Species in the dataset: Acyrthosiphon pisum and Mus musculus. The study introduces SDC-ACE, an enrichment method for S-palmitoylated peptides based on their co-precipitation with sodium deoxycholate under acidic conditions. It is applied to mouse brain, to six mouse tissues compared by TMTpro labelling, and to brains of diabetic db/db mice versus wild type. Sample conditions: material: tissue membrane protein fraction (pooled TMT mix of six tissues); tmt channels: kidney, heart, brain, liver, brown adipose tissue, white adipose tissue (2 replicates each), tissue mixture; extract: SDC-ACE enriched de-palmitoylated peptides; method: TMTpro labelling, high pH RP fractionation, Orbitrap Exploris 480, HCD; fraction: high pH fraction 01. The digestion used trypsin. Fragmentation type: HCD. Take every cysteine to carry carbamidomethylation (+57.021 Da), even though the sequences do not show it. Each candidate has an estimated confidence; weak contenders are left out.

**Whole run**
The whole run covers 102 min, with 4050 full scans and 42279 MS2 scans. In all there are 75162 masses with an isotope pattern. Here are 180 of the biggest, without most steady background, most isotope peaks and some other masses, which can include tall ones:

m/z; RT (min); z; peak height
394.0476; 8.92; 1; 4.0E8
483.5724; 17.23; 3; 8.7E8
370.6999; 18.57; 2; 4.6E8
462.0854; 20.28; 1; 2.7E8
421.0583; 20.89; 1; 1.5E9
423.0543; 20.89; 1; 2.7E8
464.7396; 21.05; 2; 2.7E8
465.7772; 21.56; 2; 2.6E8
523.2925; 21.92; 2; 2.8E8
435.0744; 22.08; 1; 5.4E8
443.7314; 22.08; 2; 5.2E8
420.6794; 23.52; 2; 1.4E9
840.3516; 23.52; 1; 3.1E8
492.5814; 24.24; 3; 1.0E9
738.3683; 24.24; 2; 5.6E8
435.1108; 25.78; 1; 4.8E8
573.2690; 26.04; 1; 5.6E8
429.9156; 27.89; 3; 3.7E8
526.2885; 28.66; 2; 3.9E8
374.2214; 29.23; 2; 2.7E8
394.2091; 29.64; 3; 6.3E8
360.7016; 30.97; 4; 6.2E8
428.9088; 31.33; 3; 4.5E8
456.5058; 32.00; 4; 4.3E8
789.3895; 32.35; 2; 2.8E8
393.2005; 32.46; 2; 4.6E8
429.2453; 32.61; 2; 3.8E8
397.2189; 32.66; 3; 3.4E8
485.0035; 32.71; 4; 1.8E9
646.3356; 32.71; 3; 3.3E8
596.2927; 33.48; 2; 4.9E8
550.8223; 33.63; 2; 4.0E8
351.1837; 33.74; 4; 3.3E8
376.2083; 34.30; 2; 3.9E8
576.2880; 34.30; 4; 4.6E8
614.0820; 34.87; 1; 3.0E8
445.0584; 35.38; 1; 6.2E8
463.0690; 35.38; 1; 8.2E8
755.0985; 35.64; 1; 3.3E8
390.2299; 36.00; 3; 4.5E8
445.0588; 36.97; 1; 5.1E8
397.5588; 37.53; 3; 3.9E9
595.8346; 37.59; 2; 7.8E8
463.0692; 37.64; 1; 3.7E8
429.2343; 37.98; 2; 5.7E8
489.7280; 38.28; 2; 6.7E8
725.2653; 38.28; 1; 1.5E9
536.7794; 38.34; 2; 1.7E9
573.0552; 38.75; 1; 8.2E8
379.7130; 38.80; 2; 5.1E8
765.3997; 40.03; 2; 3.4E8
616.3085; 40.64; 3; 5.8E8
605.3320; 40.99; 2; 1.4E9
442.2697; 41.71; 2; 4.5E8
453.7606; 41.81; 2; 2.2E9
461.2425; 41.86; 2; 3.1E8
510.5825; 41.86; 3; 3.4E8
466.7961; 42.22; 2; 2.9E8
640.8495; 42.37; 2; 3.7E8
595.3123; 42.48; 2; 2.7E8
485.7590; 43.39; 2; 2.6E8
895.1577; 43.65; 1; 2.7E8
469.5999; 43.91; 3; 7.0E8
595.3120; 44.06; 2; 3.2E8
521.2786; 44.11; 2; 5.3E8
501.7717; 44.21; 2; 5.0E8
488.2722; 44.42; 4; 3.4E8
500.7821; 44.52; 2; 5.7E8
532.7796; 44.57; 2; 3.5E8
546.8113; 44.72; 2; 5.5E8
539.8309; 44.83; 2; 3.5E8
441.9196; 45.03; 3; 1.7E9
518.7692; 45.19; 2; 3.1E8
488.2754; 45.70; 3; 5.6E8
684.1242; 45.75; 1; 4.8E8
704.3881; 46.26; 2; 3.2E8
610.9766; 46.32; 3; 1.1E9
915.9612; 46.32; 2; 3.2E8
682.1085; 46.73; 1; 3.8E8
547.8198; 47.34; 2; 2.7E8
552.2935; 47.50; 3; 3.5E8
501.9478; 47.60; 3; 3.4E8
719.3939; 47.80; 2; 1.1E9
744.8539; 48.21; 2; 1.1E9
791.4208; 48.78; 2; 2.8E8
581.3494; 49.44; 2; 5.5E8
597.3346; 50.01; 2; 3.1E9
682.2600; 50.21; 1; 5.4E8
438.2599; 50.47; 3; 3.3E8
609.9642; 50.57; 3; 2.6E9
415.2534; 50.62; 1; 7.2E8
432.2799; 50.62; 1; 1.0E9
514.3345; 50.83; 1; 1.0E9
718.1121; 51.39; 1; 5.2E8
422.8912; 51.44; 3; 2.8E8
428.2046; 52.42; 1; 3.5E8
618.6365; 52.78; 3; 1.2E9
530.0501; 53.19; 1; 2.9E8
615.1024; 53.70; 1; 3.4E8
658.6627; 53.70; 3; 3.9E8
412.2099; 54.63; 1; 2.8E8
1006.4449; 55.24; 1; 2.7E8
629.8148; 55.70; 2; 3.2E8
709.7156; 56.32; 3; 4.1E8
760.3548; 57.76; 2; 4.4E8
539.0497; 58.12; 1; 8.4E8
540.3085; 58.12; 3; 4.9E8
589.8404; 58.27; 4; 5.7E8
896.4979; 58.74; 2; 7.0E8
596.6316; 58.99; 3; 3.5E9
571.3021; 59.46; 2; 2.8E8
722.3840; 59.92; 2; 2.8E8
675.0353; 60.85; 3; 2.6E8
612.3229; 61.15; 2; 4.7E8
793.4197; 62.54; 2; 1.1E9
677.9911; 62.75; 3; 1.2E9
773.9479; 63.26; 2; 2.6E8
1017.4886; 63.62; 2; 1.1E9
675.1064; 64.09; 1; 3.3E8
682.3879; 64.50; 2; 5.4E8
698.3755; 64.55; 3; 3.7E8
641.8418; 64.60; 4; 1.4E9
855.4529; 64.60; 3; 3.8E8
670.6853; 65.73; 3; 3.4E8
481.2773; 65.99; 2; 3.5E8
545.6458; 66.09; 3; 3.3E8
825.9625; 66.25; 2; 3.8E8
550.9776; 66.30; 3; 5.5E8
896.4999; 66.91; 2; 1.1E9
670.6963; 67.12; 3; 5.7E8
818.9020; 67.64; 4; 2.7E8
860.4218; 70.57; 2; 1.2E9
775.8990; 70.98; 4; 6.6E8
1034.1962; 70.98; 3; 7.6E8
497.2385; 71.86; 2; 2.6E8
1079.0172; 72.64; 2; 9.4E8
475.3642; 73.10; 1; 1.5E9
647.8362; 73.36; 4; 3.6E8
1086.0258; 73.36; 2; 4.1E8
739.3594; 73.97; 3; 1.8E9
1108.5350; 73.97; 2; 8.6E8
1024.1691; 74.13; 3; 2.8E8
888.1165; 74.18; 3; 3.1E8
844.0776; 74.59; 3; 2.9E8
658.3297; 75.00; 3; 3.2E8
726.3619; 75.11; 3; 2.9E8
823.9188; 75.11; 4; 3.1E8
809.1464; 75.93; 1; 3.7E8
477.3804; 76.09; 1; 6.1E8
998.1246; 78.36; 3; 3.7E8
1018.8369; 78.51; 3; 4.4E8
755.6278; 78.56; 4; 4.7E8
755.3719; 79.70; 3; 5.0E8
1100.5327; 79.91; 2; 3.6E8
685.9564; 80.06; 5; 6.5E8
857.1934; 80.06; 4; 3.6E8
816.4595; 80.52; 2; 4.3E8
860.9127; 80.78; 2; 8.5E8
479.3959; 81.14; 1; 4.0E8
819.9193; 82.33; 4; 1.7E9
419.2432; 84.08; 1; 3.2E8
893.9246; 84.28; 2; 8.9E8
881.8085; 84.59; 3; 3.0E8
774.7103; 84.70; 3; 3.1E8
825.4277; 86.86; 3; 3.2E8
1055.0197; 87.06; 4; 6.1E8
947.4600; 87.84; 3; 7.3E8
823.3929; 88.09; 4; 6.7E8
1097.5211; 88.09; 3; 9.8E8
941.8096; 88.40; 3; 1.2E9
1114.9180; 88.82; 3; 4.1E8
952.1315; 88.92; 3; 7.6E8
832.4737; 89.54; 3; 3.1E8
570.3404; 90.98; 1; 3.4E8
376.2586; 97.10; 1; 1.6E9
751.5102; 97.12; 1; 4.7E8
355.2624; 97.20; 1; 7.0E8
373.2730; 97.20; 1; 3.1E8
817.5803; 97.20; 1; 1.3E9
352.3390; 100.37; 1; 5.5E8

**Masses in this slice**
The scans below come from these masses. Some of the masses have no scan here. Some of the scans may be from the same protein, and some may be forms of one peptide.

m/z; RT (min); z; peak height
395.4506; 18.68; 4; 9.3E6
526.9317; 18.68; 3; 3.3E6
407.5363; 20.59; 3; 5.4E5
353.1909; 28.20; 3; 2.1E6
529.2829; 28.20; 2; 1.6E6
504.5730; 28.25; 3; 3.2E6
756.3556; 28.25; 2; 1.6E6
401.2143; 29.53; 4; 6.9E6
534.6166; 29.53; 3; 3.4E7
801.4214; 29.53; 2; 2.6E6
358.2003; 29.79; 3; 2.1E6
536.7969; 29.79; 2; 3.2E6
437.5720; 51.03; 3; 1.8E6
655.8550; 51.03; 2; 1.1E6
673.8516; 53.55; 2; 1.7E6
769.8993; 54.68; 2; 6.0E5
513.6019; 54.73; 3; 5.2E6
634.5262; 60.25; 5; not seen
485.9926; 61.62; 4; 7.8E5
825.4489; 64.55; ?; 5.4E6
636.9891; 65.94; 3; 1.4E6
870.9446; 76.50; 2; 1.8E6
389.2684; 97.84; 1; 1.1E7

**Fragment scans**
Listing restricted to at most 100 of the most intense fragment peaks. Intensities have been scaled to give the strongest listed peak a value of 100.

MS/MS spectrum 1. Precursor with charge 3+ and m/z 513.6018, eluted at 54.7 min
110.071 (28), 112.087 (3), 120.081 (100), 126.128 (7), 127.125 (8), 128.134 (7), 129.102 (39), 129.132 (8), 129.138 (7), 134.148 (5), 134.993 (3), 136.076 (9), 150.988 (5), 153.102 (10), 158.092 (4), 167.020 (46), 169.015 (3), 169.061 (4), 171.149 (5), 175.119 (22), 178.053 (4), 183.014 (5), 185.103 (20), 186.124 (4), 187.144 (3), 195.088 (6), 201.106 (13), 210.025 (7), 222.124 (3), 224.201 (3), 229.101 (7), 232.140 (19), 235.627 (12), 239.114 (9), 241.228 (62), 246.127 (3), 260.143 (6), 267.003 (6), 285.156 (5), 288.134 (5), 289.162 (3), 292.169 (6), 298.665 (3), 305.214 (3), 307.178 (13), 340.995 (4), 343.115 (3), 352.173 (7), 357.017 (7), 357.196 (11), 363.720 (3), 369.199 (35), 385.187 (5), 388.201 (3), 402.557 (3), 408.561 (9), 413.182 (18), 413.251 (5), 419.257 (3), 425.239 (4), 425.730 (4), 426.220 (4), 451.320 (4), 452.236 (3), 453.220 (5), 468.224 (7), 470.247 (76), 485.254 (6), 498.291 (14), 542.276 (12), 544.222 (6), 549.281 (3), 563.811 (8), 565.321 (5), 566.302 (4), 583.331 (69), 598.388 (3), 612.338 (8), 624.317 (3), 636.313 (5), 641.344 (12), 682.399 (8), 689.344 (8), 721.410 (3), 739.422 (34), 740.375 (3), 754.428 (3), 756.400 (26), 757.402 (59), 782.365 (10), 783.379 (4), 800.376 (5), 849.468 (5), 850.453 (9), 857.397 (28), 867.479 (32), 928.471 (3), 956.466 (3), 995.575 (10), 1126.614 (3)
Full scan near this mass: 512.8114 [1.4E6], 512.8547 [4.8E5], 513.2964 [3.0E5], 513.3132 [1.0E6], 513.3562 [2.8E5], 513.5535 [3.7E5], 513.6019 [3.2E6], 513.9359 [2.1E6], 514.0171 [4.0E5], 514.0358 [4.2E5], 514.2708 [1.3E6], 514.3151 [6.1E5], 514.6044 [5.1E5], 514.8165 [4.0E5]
What each peak is:
175.119: y1 +R
232.140: y2 +G
369.199: y3 +H
185.103: y3 2+
470.247: y4 +T
235.627: y4 2+
583.331: y5 +L
292.169: y5 2+
682.399: y6 +V
739.422: y7 +G
867.479: y8 +Q
995.575: y9 +K
498.291: y9 2+
1126.614: y10 +M
563.811: y10 2+
612.338: y11 2+ +P
408.561: y11 3+
169.061: b2 +(pyro)-QG
413.182: b4 +FP
544.222: b5 +M
800.376: b7 +KQ
857.397: b8 +G
956.466: b9 +V
158.092: y1-NH3
352.173: y3-NH3
452.236: y4-H2O
453.220: y4-NH3
565.321: y5-H2O
566.302: y5-NH3
721.410: y7-H2O
849.468: y8-H2O
850.453: y8-NH3
425.239: y8-H2O 2+
425.730: y8-NH3 2+
782.365: b7-H2O
288.134: a3
385.187: a4
928.471: a9
195.088: int. HG
201.106: int. PM-CO
229.101: int. PM
239.114: int. TH
260.143: int. MK
285.156: int. QGV
357.196: int. PMK
388.201: int. MKQ
413.251: int. KQGV
485.254: int. PMKQ
542.276: int. PMKQG
641.344: int. PMKQGV
110.071: Imm-H
112.087: Imm-R-NH3
120.081: Imm-F
Best candidate: (pyro)-QGFPMKQGVLTHGR - very high
Protein: Small ribosomal subunit protein eS6 (Rps6, P62754)

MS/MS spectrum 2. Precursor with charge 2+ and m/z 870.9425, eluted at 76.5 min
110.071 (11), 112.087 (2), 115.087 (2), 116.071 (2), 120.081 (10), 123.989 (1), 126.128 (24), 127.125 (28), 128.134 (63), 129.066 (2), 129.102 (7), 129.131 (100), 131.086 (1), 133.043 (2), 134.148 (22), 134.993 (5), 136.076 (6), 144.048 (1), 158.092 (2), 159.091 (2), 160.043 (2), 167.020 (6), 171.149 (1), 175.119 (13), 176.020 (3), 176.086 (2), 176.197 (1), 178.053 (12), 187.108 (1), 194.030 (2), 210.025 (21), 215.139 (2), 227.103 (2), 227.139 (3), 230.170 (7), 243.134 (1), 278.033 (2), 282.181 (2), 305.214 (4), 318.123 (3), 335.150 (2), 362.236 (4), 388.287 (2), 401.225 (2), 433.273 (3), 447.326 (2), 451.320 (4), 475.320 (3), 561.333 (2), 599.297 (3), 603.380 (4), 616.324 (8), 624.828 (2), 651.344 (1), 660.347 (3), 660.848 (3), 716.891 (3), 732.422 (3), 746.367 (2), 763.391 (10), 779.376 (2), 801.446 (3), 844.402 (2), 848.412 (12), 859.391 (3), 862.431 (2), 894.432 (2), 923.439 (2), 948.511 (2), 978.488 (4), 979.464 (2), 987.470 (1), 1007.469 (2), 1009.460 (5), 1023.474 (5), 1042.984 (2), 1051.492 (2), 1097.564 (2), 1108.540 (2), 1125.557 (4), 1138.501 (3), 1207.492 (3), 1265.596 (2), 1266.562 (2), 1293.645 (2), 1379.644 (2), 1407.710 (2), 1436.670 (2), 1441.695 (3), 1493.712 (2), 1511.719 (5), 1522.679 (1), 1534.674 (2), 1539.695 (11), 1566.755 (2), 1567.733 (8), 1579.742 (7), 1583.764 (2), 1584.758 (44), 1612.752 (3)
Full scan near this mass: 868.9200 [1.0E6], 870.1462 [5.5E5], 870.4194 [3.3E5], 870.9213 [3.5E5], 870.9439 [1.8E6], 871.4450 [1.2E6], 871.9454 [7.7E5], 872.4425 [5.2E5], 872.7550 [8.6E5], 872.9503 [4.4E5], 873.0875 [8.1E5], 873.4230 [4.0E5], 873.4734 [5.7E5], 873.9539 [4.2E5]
What each peak is: none
Best candidate: no confident match

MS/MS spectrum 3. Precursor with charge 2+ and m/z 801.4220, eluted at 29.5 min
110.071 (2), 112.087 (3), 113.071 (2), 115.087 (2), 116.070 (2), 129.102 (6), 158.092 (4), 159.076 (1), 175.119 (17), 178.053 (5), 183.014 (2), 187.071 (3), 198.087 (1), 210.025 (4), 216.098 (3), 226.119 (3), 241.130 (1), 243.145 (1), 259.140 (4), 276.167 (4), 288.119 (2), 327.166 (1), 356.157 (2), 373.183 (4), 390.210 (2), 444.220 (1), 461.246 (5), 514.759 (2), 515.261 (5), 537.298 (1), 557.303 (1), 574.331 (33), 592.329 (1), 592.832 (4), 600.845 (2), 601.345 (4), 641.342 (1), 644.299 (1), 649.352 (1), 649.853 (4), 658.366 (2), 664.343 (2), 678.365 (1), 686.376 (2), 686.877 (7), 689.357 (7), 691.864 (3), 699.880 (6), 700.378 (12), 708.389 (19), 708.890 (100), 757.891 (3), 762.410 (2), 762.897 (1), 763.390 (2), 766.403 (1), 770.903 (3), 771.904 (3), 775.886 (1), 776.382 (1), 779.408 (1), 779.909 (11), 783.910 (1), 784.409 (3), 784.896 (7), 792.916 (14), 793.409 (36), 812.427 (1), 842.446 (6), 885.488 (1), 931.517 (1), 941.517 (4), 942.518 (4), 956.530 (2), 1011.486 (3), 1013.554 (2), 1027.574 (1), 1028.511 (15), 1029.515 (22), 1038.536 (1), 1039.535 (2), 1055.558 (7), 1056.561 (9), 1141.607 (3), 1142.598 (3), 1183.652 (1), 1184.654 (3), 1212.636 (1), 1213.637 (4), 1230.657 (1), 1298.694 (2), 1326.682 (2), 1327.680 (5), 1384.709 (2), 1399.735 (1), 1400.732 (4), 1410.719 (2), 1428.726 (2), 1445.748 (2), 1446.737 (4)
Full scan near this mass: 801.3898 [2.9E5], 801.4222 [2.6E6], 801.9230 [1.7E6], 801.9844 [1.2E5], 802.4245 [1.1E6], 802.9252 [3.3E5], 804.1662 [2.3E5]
What each peak is:
175.119: y1 +R
276.167: y2 +T
390.210: y3 +N
461.246: y4 +A
574.331: y5 +I
689.357: y6 +D
600.845: y10 2+
708.389: y12 2+ +TN
187.071: b2 +AD
288.119: b3 +T
644.299: b6 +NKN
1028.511: b9 +RID
514.759: b9 2+
1212.636: b11 +IA
1326.682: b12 +N
158.092: y1-NH3
259.140: y2-NH3
373.183: y3-NH3
444.220: y4-NH3
557.303: y5-NH3
941.517: y8-NH3
1055.558: y9-NH3
1183.652: y10-NH3
592.329: y10-NH3 2+
649.352: y11-NH3 2+
699.880: y12-NH3 2+
1011.486: b9-NH3
159.076: a2
792.916: precursor-NH3 2+
112.087: Imm-R-NH3
942.518: y8-NH3 isotope
Best candidate: ADTNKNRIDIANTR - very high
Protein: Synaptosomal-associated protein 23 (Snap23, O09044)

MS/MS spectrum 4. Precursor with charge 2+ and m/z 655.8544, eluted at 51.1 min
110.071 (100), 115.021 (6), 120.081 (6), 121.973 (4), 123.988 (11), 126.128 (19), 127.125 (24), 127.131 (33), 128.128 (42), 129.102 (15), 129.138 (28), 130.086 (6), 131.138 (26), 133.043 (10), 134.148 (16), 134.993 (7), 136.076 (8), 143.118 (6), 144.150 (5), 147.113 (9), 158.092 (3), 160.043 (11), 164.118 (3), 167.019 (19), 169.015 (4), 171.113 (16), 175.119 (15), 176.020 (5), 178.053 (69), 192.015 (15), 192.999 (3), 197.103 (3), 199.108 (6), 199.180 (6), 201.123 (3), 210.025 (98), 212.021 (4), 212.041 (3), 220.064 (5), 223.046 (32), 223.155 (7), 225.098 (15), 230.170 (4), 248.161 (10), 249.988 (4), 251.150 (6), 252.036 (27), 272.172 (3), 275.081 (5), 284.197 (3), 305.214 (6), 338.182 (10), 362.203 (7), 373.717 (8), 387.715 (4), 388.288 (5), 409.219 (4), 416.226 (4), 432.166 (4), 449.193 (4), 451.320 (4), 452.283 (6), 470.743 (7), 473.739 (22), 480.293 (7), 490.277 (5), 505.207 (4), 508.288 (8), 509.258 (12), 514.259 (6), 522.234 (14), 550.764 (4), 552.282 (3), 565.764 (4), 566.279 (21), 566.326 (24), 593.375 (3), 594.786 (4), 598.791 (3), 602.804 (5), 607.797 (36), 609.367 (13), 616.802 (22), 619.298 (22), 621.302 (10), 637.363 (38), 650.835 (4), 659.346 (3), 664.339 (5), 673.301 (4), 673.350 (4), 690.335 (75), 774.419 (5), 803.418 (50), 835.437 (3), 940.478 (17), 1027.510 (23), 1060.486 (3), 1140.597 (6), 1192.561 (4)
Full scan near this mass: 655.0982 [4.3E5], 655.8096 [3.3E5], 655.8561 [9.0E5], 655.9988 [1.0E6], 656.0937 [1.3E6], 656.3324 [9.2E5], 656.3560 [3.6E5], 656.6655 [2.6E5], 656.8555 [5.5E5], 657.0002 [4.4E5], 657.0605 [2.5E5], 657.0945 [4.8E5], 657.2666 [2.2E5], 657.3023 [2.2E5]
What each peak is:
175.119: y1 +R
449.193: y3 +CN
619.298: y5 +GL
690.335: y6 +A
803.418: y7 +I
940.478: y8 +H
470.743: y8 2+
1027.510: y9 +S
514.259: y9 2+
1140.597: y10 +L
171.113: b2 +VA
284.197: b3 +L
508.288: b5 +SH
158.092: y1-NH3
432.166: y3-NH3
490.277: b5-H2O
143.118: a2
480.293: a5
338.182: int. LSH
409.219: int. ALSH
110.071: Imm-H
133.043: Imm-C(cam)
Best candidate: VALSHIAGLCNR - very high
Protein: Sodium/potassium-transporting ATPase subunit alpha-3 (Atp1a3, Q6PIC6)

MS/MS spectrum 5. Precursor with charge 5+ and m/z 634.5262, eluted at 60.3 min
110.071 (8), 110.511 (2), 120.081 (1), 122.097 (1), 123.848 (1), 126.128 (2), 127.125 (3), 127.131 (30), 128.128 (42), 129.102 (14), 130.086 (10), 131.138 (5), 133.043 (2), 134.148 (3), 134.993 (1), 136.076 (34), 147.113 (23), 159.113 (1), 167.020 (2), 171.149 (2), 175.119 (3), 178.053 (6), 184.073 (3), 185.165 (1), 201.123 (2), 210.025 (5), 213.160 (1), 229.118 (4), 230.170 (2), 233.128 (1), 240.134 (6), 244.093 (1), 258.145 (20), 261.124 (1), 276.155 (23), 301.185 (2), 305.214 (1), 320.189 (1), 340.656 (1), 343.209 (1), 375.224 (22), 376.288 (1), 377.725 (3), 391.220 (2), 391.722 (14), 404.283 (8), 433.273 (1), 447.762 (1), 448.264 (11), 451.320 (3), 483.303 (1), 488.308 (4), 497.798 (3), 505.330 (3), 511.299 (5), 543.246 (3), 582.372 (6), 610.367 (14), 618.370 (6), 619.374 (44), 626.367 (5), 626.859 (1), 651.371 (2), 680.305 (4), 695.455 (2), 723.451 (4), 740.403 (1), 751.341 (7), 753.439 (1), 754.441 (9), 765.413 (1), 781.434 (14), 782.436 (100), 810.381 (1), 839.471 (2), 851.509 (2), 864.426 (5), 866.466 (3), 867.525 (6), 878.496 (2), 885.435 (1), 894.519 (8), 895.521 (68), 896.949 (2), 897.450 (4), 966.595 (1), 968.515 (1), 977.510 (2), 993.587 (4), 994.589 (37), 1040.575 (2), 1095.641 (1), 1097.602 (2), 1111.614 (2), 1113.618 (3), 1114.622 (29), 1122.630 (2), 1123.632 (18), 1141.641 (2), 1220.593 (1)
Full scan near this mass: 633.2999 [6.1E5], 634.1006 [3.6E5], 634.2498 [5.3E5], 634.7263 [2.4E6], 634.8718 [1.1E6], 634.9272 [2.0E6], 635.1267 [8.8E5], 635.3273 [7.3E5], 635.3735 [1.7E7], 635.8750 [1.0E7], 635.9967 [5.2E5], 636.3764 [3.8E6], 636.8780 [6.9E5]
What each peak is:
175.119: y1 +R
543.246: y4 +CHA
680.305: y5 +H
340.656: y5 2+
751.341: y6 +A
864.426: y7 +I
977.510: y8 +L
1220.593: y10 +NE
896.949: y15 2+
343.209: b3 +SVR
511.299: b5 +PA
610.367: b6 +V
723.451: b7 +L
851.509: b8 +Q
159.113: a2
483.303: a5
582.372: a6
695.455: a7
110.071: Imm-H
133.043: Imm-C(cam)
136.076: Imm-Y
897.450: y15 2+ isotope
Best candidate: SVRPAVLQVECHPYLAQNELIAHCHAR - high
Protein: Aldo-keto reductase family 1 member A1 (Akr1a1, Q9JII6)

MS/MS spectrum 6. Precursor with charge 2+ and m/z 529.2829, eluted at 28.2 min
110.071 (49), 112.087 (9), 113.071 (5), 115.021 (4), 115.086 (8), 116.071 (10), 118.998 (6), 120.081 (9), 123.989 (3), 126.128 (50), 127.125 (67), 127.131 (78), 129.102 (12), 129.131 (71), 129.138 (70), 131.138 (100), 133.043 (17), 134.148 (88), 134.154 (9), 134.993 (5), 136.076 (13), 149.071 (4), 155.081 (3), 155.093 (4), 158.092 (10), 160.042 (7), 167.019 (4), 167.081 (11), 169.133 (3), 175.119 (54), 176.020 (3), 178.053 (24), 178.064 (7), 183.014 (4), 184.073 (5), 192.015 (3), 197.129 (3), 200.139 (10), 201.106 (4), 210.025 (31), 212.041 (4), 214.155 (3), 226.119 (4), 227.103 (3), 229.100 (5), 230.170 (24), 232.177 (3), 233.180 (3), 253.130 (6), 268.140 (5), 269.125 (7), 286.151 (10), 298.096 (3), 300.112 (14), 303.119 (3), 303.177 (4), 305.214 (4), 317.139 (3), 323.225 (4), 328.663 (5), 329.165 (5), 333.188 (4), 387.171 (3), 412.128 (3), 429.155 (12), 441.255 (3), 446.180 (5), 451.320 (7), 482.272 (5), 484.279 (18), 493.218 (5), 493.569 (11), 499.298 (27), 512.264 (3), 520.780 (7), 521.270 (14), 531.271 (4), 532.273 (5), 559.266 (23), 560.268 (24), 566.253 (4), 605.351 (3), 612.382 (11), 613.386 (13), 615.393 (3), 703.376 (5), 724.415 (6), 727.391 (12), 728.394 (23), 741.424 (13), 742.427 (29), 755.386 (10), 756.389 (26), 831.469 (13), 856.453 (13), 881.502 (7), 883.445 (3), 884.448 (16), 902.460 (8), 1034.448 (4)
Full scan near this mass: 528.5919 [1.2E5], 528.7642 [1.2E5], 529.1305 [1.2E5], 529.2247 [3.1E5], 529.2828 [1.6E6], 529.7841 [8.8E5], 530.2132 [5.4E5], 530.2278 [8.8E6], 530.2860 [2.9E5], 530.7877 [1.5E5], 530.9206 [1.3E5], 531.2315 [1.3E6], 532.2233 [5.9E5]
What each peak is:
175.119: y1 +R
303.177: y2 +Q
499.298: y4 +PV
612.382: y5 +L
741.424: y6 +E
317.139: b2 +CR
446.180: b3 +E
559.266: b4 +L
328.663: b5 2+ +P
755.386: b6 +V
883.445: b7 +Q
158.092: y1-NH3
286.151: y2-NH3
482.272: y4-NH3
300.112: b2-NH3
429.155: b3-NH3
133.043: a1
531.271: a4
727.391: a6
112.087: Imm-R-NH3
Best candidate: CRELPVQR - very high
Protein: Amino acid transporter heavy chain SLC3A2 (Slc3a2, P10852)

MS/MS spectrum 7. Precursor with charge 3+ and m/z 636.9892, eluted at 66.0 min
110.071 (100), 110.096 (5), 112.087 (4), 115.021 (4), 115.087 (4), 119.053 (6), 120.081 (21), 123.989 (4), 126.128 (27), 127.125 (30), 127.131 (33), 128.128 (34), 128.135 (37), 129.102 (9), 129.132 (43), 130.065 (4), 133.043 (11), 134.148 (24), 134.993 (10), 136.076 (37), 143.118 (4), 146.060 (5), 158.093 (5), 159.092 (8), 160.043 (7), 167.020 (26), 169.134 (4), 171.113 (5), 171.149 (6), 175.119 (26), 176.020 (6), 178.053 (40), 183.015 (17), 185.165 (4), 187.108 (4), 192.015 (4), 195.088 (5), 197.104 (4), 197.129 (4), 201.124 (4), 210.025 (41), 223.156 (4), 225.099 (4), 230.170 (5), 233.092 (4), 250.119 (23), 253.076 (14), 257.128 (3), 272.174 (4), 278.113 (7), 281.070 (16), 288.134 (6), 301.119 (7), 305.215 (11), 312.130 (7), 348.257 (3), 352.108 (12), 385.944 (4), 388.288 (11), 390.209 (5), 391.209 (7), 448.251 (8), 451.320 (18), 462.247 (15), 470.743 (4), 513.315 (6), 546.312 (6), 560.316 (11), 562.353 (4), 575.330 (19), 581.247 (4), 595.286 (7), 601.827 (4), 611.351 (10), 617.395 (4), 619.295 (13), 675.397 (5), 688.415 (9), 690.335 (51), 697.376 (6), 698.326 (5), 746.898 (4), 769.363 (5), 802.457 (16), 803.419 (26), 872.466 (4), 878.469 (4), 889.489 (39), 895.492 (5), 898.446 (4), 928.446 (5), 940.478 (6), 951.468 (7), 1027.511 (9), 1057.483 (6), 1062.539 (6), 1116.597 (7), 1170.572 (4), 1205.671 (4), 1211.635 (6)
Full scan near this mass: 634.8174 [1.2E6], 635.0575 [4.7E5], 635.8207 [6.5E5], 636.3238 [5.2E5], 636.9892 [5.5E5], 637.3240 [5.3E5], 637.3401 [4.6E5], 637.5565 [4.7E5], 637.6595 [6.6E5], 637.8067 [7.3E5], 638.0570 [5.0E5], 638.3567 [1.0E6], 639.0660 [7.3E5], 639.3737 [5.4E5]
Compared with scan 4, the neutral mass is about 598.25 Da heavier. Shared peaks include scan 4's y1, y5, y6, y7, y8, y8 2+ and y9. Moved by the same mass: that scan's b2 to 769.363 (b7 here).
What each peak is:
175.119: y1 +R
225.099: y3 2+ +CN
619.295: y5 +GL
690.335: y6 +A
803.419: y7 +I
940.478: y8 +H
470.743: y8 2+
1027.511: y9 +S
1211.635: y11 +AL
312.130: b3 +SSH
698.326: b6 +TWV
769.363: b7 +A
158.093: y1-NH3
581.247: b5-H2O
951.468: b9-H2O
110.071: Imm-H
112.087: Imm-R-NH3
133.043: Imm-C(cam)
159.092: Imm-W
Best candidate: SSHTWVALSHIAGLCNR - very high
Protein: Sodium/potassium-transporting ATPase subunit alpha-3 (Atp1a3, Q6PIC6)

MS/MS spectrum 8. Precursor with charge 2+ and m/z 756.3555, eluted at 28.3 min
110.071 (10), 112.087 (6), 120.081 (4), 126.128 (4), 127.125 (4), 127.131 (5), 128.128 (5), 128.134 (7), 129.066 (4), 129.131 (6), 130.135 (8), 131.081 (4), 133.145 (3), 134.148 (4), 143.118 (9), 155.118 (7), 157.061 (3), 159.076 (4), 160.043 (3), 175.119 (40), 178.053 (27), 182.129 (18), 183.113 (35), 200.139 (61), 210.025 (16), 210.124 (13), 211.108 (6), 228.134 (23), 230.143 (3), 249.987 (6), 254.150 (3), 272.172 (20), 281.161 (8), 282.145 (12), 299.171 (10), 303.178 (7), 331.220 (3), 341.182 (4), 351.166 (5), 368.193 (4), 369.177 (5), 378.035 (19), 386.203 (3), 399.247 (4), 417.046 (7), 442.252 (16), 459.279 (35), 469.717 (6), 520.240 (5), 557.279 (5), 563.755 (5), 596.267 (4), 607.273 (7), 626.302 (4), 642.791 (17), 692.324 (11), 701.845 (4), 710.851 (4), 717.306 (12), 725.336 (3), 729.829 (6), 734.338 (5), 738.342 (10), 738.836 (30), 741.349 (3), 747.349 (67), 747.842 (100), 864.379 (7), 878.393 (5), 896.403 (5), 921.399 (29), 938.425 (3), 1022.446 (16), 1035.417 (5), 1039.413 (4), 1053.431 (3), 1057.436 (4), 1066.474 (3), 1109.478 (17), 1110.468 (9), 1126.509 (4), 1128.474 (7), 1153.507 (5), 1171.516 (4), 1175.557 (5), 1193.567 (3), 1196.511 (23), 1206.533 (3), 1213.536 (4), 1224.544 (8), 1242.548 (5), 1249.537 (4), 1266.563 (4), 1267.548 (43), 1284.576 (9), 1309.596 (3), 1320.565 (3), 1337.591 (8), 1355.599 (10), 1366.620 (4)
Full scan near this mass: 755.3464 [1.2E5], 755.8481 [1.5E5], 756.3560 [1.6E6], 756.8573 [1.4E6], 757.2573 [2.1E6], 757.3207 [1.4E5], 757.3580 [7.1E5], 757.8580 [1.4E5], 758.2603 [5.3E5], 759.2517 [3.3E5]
What each peak is:
175.119: y1 +R
331.220: y2 +R
459.279: y3 +Q
734.338: y5 +CD
938.425: y7 +GF
469.717: y7 2+
520.240: y8 2+ +T
1126.509: y9 +S
563.755: y9 2+
1213.536: y10 +S
607.273: y10 2+
1284.576: y11 +A
642.791: y11 2+
692.324: y12 2+ +V
228.134: b2 +QV
299.171: b3 +A
386.203: b4 +S
1053.431: b10
1337.591: b12 +QR
442.252: y3-NH3
557.279: y4-NH3
717.306: y5-NH3
864.379: y6-NH3
921.399: y7-NH3
1022.446: y8-NH3
1109.478: y9-NH3
1196.511: y10-NH3
1266.563: y11-H2O
1267.548: y11-NH3
1366.620: y12-NH3
210.124: b2-H2O
211.108: b2-NH3
281.161: b3-H2O
282.145: b3-NH3
368.193: b4-H2O
369.177: b4-NH3
1035.417: b10-H2O
1320.565: b12-NH3
200.139: a2
1309.596: a12
747.349: precursor-H2O 2+
747.842: precursor-NH3 2+
131.081: int. AS-CO
159.076: int. AS
112.087: Imm-R-NH3
120.081: Imm-F
Best candidate: QVASSTGFCDQRR - very high
Protein: Dystrophin (Dmd, P11531)

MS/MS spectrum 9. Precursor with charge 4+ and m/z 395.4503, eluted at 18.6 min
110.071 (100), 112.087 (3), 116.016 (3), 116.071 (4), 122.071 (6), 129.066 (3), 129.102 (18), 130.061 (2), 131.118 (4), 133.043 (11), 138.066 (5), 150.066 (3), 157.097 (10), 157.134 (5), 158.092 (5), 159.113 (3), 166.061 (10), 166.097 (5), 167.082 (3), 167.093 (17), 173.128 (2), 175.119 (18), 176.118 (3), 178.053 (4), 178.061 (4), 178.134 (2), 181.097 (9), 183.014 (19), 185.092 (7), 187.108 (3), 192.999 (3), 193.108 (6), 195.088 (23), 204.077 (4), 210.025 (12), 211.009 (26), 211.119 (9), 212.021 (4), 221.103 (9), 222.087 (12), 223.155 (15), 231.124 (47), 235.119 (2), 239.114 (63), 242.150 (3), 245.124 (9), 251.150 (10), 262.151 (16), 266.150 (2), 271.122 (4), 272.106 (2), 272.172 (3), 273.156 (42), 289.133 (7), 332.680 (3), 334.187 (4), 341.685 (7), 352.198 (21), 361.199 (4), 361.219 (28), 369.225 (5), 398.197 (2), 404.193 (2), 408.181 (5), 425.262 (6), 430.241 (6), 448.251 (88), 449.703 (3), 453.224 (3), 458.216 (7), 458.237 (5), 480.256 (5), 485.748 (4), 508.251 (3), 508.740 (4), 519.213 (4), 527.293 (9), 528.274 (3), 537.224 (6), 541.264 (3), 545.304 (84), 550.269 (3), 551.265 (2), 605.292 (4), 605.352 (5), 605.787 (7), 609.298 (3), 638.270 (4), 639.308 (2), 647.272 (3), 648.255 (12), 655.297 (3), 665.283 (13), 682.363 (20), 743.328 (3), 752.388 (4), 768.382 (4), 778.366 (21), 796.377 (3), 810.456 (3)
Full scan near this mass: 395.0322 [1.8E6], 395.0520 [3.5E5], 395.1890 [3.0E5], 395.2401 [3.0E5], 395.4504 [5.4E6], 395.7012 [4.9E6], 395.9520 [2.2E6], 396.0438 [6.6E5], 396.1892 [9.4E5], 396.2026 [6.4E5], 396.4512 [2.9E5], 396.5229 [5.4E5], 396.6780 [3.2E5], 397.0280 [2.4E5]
What each peak is:
175.119: y1 +R
262.151: y2 +S
361.219: y3 +V
448.251: y4 +S
545.304: y5 +P
273.156: y5 2+
682.363: y6 +H
341.685: y6 2+
810.456: y7 +K
485.748: y8 2+ +C
550.269: y9 2+ +E
239.114: b2 +TH
352.198: b3 +I
480.256: b4 +Q
609.298: b5 +E
158.092: y1-NH3
245.124: y2-NH3
430.241: y4-H2O
527.293: y5-H2O
528.274: y5-NH3
332.680: y6-H2O 2+
541.264: y9-H2O 2+
605.292: y10-H2O 2+
605.787: y10-NH3 2+
221.103: b2-H2O
334.187: b3-H2O
508.740: b8-H2O 2+
211.119: a2
157.097: int. PS-CO
159.113: int. SV-CO
167.082: int. PS-H2O
185.092: int. PS
187.108: int. SV
223.155: int. HI-CO
235.119: int. HP
242.150: int. IQ
251.150: int. HI
289.133: int. CK
508.251: int. HIQE
110.071: Imm-H
112.087: Imm-R-NH3
133.043: Imm-C(cam)
Best candidate: THIQECKHPSVSR - very high
Protein: Mucolipin-1 (Mcoln1, Q99J21)

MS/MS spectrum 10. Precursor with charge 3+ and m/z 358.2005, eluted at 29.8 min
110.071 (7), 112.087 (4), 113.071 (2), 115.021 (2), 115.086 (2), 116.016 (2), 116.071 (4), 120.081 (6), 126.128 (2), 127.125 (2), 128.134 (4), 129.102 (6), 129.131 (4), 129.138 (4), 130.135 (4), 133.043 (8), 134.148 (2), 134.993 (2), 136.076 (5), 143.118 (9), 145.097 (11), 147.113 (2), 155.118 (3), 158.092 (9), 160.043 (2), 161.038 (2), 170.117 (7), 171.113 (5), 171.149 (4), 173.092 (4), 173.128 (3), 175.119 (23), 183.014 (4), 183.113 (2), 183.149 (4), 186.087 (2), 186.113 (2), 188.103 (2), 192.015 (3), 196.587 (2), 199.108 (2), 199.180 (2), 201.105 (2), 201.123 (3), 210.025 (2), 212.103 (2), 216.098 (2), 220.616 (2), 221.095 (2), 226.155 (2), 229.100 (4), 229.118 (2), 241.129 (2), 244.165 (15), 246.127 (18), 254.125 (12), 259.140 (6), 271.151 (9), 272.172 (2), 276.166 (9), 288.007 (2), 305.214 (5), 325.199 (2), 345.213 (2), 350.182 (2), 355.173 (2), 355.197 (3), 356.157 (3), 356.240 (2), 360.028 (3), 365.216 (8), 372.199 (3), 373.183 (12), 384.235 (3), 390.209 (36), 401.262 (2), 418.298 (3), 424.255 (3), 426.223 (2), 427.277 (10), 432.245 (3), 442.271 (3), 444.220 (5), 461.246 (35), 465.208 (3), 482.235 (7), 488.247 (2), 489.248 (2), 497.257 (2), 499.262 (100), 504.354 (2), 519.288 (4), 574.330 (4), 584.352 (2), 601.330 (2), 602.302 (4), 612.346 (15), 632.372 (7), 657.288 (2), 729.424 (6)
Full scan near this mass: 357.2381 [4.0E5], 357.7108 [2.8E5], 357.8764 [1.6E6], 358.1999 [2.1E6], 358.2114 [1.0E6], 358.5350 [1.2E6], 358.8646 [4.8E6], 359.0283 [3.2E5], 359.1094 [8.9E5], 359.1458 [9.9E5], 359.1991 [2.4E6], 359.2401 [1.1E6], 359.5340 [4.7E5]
Relative to scan 3, the neutral mass is about 529.25 Da lighter. The peaks in common include scan 3's y1, y2, y3, y4 and y5. Moved by the same mass: that scan's b9 to 499.262 (b4 here).
What each peak is:
175.119: y1 +R
276.166: y2 +T
390.209: y3 +N
461.246: y4 +A
574.330: y5 +I
271.151: b2 +NR
384.235: b3 +I
499.262: b4 +D
612.346: b5 +I
158.092: y1-NH3
259.140: y2-NH3
372.199: y3-H2O
373.183: y3-NH3
444.220: y4-NH3
254.125: b2-NH3
482.235: b4-NH3
241.129: b4-H2O 2+
356.240: a3
584.352: a5
186.087: int. AN
188.103: int. NT-CO
201.123: int. ID-CO
216.098: int. NT
229.118: int. ID
112.087: Imm-R-NH3
Best candidate: NRIDIANTR - very high
Protein: Synaptosomal-associated protein 23 (Snap23, O09044)

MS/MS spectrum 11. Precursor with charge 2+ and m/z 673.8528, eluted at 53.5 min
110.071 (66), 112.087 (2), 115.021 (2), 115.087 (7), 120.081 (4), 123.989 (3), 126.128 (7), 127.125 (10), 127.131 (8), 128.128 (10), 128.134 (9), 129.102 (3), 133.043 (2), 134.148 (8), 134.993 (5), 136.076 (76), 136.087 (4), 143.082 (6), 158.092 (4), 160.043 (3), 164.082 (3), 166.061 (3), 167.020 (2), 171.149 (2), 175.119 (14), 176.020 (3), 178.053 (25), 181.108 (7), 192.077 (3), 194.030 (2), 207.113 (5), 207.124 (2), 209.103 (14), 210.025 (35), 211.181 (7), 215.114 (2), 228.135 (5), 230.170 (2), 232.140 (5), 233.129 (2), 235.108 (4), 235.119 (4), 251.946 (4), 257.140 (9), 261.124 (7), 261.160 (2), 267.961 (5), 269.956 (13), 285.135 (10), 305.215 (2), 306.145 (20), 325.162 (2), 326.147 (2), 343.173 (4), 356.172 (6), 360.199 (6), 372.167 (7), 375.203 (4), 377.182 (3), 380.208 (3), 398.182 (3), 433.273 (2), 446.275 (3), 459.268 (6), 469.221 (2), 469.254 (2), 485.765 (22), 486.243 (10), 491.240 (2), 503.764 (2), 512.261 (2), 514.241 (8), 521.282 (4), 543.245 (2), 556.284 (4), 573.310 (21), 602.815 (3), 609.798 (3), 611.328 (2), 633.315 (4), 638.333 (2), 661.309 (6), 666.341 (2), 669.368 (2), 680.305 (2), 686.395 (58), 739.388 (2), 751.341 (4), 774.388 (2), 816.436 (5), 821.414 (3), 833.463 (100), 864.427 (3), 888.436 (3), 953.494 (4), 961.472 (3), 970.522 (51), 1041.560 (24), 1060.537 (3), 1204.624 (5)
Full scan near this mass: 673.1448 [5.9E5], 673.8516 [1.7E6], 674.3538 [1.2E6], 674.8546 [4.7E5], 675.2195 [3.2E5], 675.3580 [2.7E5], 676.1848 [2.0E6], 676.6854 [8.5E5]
What each peak is:
175.119: y1 +R
232.140: y2 +G
360.199: y3 +Q
459.268: y4 +V
573.310: y5 +N
686.395: y6 +L
833.463: y7 +F
970.522: y8 +H
485.765: y8 2+
1041.560: y9 +A
521.282: y9 2+
1204.624: y10 +Y
602.815: y10 2+
638.333: y11 2+ +A
143.082: b2 +AA
306.145: b3 +Y
377.182: b4 +A
514.241: b5 +H
661.309: b6 +F
774.388: b7 +L
888.436: b8 +N
158.092: y1-NH3
215.114: y2-NH3
343.173: y3-NH3
556.284: y5-NH3
669.368: y6-NH3
816.436: y7-NH3
953.494: y8-NH3
115.087: a2
486.243: a5
633.315: a6
181.108: int. AH-CO
207.113: int. AY-CO
209.103: int. AH
228.135: int. LN
235.108: int. AY
257.140: int. HF-CO
261.160: int. FL
285.135: int. HF
356.172: int. AHF
372.167: int. YAH
375.203: int. FLN
469.254: int. AHFL
512.261: int. HFLN
110.071: Imm-H
112.087: Imm-R-NH3
120.081: Imm-F
136.076: Imm-Y
Best candidate: AAYAHFLNVQGR - very high
Protein: Iron-sulfur cluster assembly factor IBA57, mitochondrial (Iba57, Q8CAK1)

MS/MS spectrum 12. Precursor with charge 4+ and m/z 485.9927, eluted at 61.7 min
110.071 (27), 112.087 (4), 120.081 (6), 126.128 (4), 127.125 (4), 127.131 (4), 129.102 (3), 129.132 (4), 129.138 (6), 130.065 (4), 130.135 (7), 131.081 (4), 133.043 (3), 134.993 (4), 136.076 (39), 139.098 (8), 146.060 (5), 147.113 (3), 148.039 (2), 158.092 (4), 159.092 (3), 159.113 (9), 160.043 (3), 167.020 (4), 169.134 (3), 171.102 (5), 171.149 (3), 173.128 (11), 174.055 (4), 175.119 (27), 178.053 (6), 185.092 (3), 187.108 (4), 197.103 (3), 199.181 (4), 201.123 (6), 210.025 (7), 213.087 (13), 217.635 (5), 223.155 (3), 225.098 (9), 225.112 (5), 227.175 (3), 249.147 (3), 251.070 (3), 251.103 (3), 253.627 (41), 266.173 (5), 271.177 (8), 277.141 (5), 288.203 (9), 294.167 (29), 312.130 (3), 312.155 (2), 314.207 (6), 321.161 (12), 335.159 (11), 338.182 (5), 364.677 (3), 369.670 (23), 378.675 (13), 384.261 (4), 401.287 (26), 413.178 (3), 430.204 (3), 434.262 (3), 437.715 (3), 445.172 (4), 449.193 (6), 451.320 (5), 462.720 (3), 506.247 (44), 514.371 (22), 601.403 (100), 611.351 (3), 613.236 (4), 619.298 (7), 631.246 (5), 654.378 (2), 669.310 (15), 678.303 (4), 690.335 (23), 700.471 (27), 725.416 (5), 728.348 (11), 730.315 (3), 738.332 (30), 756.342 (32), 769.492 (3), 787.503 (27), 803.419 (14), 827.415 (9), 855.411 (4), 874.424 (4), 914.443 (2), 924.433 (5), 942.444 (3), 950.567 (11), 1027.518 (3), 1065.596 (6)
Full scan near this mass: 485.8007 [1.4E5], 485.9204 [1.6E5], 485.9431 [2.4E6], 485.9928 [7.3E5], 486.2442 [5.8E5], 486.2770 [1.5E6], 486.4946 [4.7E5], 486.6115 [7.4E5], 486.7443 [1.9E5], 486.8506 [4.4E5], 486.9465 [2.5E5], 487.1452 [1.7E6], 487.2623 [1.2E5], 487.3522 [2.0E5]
What each peak is:
175.119: y1 +R
449.193: y3 +CN
225.098: y3 2+
619.298: y5 +GL
690.335: y6 +A
803.419: y7 +I
1027.518: y9 +SH
312.130: b3 +SSH
413.178: b4 +T
631.246: b5 +W(diox)
730.315: b6 +V
914.443: b8 +AL
158.092: y1-NH3
613.236: b5-H2O
110.071: Imm-H
112.087: Imm-R-NH3
133.043: Imm-C(cam)
159.092: Imm-W
Best candidate: SSHTW(diox)VALSHIAGLCNR - low
Protein: Sodium/potassium-transporting ATPase subunit alpha-3 (Atp1a3, Q6PIC6), if the peptide is right

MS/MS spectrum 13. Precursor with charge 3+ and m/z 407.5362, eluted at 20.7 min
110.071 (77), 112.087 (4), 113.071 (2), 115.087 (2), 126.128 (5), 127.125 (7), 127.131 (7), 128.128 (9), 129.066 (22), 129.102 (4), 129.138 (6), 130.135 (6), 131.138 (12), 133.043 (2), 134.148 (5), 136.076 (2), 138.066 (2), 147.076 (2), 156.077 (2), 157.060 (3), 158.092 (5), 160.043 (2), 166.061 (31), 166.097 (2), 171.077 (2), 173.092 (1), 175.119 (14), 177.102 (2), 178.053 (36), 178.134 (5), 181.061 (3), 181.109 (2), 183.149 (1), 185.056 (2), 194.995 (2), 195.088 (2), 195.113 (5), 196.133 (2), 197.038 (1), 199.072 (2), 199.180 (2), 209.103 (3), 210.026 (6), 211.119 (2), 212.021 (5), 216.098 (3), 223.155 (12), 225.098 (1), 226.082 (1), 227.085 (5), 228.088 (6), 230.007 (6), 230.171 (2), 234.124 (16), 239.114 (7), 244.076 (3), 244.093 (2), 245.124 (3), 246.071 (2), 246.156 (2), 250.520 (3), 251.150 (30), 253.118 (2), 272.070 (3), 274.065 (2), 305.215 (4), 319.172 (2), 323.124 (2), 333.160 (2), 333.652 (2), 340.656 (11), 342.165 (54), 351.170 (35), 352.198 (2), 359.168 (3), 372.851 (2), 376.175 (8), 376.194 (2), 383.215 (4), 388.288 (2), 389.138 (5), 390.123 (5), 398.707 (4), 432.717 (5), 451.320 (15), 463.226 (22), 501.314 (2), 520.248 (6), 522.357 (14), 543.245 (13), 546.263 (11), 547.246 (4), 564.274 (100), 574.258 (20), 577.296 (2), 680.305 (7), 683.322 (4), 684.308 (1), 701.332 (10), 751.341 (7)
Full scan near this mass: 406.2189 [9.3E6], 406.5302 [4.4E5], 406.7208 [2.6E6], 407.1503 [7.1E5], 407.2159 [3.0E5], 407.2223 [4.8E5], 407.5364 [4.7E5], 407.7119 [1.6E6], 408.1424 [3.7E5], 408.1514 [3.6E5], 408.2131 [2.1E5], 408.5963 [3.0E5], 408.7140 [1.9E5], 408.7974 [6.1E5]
Compared with scan 5, this peptide measures about 1948.01 Da lighter. The peaks in common include that scan's y1, y4, y5, y5 2+ and y6.
What each peak is:
175.119: y1 +R
246.156: y2 +A
383.215: y3 +H
543.245: y4 +C
680.305: y5 +H
340.656: y5 2+
751.341: y6 +A
376.175: y6 2+
432.717: y7 2+ +I
244.093: b2 +NE
158.092: y1-NH3
226.082: b2-H2O
216.098: a2
110.071: Imm-H
112.087: Imm-R-NH3
133.043: Imm-C(cam)
Best candidate: NELIAHCHAR - very high
Protein: Aldo-keto reductase family 1 member A1 (Akr1a1, Q9JII6)

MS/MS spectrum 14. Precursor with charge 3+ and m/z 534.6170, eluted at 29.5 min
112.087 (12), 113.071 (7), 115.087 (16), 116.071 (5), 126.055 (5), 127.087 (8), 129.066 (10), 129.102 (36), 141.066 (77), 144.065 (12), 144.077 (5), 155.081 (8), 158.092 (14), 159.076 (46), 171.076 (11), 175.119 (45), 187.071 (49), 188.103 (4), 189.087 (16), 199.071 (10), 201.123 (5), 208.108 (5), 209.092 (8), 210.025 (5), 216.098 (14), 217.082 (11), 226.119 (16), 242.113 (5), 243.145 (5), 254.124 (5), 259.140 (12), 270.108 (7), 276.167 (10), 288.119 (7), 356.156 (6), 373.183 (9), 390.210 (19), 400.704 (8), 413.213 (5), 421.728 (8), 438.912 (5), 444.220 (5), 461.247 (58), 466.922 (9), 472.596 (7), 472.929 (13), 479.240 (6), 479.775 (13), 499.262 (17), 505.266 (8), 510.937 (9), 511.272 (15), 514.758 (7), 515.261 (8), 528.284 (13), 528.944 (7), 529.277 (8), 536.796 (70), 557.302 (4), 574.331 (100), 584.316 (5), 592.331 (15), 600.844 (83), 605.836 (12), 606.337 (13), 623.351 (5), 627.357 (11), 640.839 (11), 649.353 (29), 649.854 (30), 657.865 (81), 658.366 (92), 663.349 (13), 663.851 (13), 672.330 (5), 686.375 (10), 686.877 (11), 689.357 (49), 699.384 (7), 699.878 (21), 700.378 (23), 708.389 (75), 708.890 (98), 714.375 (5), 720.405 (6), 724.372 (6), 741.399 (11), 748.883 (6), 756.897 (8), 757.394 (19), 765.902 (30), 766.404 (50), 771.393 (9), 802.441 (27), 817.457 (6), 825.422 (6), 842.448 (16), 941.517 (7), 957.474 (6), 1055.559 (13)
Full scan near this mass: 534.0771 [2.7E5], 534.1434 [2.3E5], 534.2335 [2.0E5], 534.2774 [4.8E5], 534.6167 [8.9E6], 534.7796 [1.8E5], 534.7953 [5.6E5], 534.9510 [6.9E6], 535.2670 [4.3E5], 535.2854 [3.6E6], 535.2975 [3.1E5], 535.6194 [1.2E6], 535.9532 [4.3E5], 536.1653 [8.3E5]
Same neutral mass as scan 3, in a different charge state and at about the same time. The peaks in common include that scan's y1, y2, y3, y4, y5, y6, y10 2+ and y12 2+.
What each peak is:
175.119: y1 +R
276.167: y2 +T
390.210: y3 +N
461.247: y4 +A
574.331: y5 +I
689.357: y6 +D
802.441: y7 +I
479.775: y8 2+ +R
536.796: y9 2+ +N
600.844: y10 2+ +K
657.865: y11 2+ +N
438.912: y11 3+
708.389: y12 2+ +T
472.596: y12 3+
765.902: y13 2+ +D
510.937: y13 3+
187.071: b2 +AD
288.119: b3 +T
400.704: b7 2+
514.758: b9 2+ +ID
158.092: y1-NH3
259.140: y2-NH3
373.183: y3-NH3
444.220: y4-NH3
557.302: y5-NH3
672.330: y6-NH3
941.517: y8-NH3
1055.559: y9-NH3
528.284: y9-NH3 2+
592.331: y10-NH3 2+
649.353: y11-NH3 2+
699.384: y12-H2O 2+
699.878: y12-NH3 2+
756.897: y13-H2O 2+
757.394: y13-NH3 2+
270.108: b3-H2O
159.076: a2
528.944: precursor-NH3 3+
188.103: int. TN-CO
189.087: int. DT-CO
199.071: int. DT-H2O
216.098: int. TN
217.082: int. DT
243.145: int. NK
499.262: int. NRID
112.087: Imm-R-NH3
511.272: y13 3+ isotope
515.261: b9 2+ isotope
529.277: precursor-NH3 3+ isotope
649.854: y11-NH3 2+ isotope
658.366: y11 2+ isotope
700.378: y12-NH3 2+ isotope
708.890: y12 2+ isotope
766.404: y13 2+ isotope
Best candidate: ADTNKNRIDIANTR - very high
Protein: Synaptosomal-associated protein 23 (Snap23, O09044)

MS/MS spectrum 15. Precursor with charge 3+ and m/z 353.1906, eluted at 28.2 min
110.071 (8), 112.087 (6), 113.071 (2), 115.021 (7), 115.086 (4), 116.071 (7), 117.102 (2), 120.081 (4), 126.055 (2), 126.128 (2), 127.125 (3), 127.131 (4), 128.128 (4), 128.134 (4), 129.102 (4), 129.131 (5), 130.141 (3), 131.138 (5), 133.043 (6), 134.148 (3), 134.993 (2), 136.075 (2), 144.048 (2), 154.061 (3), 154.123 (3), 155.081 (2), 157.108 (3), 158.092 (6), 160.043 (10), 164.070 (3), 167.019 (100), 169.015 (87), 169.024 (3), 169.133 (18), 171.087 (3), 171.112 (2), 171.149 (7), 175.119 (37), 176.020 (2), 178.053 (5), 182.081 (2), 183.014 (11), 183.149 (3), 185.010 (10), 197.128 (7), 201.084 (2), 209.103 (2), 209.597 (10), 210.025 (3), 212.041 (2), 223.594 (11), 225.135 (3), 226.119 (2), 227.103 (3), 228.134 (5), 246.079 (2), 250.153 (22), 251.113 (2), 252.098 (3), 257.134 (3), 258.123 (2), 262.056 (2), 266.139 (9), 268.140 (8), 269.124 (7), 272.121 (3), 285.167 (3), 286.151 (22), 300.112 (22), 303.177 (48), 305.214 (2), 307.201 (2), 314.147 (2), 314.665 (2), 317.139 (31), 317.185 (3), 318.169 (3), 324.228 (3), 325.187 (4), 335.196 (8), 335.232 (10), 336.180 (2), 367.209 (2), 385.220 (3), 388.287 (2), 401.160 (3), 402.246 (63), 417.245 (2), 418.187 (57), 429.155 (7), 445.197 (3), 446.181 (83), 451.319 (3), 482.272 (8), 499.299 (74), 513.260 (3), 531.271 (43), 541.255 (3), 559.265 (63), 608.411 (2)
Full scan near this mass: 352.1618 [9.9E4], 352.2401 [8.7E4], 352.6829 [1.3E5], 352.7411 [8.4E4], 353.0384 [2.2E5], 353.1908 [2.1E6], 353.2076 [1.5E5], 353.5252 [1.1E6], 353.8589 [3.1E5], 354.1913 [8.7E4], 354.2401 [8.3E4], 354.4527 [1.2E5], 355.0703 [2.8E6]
Same neutral mass as scan 6, at another charge and at about the same time. The peaks in common include scan 6's b2, b3, b4, y1, y2 and y4.
What each peak is:
175.119: y1 +R
303.177: y2 +Q
402.246: y3 +V
499.299: y4 +P
250.153: y4 2+
317.139: b2 +CR
446.181: b3 +E
223.594: b3 2+
559.265: b4 +L
157.108: y1-H2O
158.092: y1-NH3
285.167: y2-H2O
286.151: y2-NH3
385.220: y3-NH3
482.272: y4-NH3
300.112: b2-NH3
429.155: b3-NH3
541.255: b4-H2O
133.043: a1
418.187: a3
531.271: a4
169.133: int. PV-CO
197.128: int. PV
228.134: int. VQ
325.187: int. PVQ
112.087: Imm-R-NH3
Best candidate: CRELPVQR - very high
Protein: Amino acid transporter heavy chain SLC3A2 (Slc3a2, P10852)

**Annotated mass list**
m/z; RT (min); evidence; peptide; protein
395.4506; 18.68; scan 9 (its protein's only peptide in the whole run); THIQECKHPSVSR; Mcoln1 (rests on one peptide)
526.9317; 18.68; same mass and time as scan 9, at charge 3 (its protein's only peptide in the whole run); THIQECKHPSVSR; Mcoln1 (rests on one peptide)
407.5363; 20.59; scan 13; NELIAHCHAR; Akr1a1
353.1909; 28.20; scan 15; CRELPVQR; Slc3a2
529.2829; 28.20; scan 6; CRELPVQR; Slc3a2
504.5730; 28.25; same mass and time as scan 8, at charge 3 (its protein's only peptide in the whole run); QVASSTGFCDQRR; Dmd (rests on one peptide)
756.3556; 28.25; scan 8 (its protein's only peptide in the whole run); QVASSTGFCDQRR; Dmd (rests on one peptide)
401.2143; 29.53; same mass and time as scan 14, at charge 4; ADTNKNRIDIANTR; Snap23
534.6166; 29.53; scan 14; ADTNKNRIDIANTR; Snap23
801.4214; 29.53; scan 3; ADTNKNRIDIANTR; Snap23
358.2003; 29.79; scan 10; NRIDIANTR; Snap23
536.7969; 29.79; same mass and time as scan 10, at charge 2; NRIDIANTR; Snap23
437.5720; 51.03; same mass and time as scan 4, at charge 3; VALSHIAGLCNR; Atp1a3
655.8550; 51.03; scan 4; VALSHIAGLCNR; Atp1a3
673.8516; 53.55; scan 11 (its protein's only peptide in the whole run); AAYAHFLNVQGR; Iba57 (rests on one peptide)
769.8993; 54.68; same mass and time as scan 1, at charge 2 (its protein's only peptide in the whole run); (pyro)-QGFPMKQGVLTHGR; Rps6 (rests on one peptide)
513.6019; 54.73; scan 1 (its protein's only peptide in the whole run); (pyro)-QGFPMKQGVLTHGR; Rps6 (rests on one peptide)
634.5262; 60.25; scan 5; SVRPAVLQVECHPYLAQNELIAHCHAR; Akr1a1
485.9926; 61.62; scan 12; SSHTW(diox)VALSHIAGLCNR (only a guess); Atp1a3, if the peptide is right
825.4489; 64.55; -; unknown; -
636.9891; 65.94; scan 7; SSHTWVALSHIAGLCNR; Atp1a3
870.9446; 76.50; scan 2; unknown; -
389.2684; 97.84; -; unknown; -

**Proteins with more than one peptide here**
- Scans 3, 10 and 14: 2 peptides of Synaptosomal-associated protein 23 (Snap23, O09044). These scans cover residues 190-203 of its 210 residues.
- Scans 4 and 7: 2 peptides of Sodium/potassium-transporting ATPase subunit alpha-3 (Atp1a3, Q6PIC6). These scans cover residues 404-420 of its 1013 residues. Scan 12 may belong here too.
- Scans 5 and 13: 2 peptides of Aldo-keto reductase family 1 member A1 (Akr1a1, Q9JII6). These scans cover residues 177-203 of its 325 residues.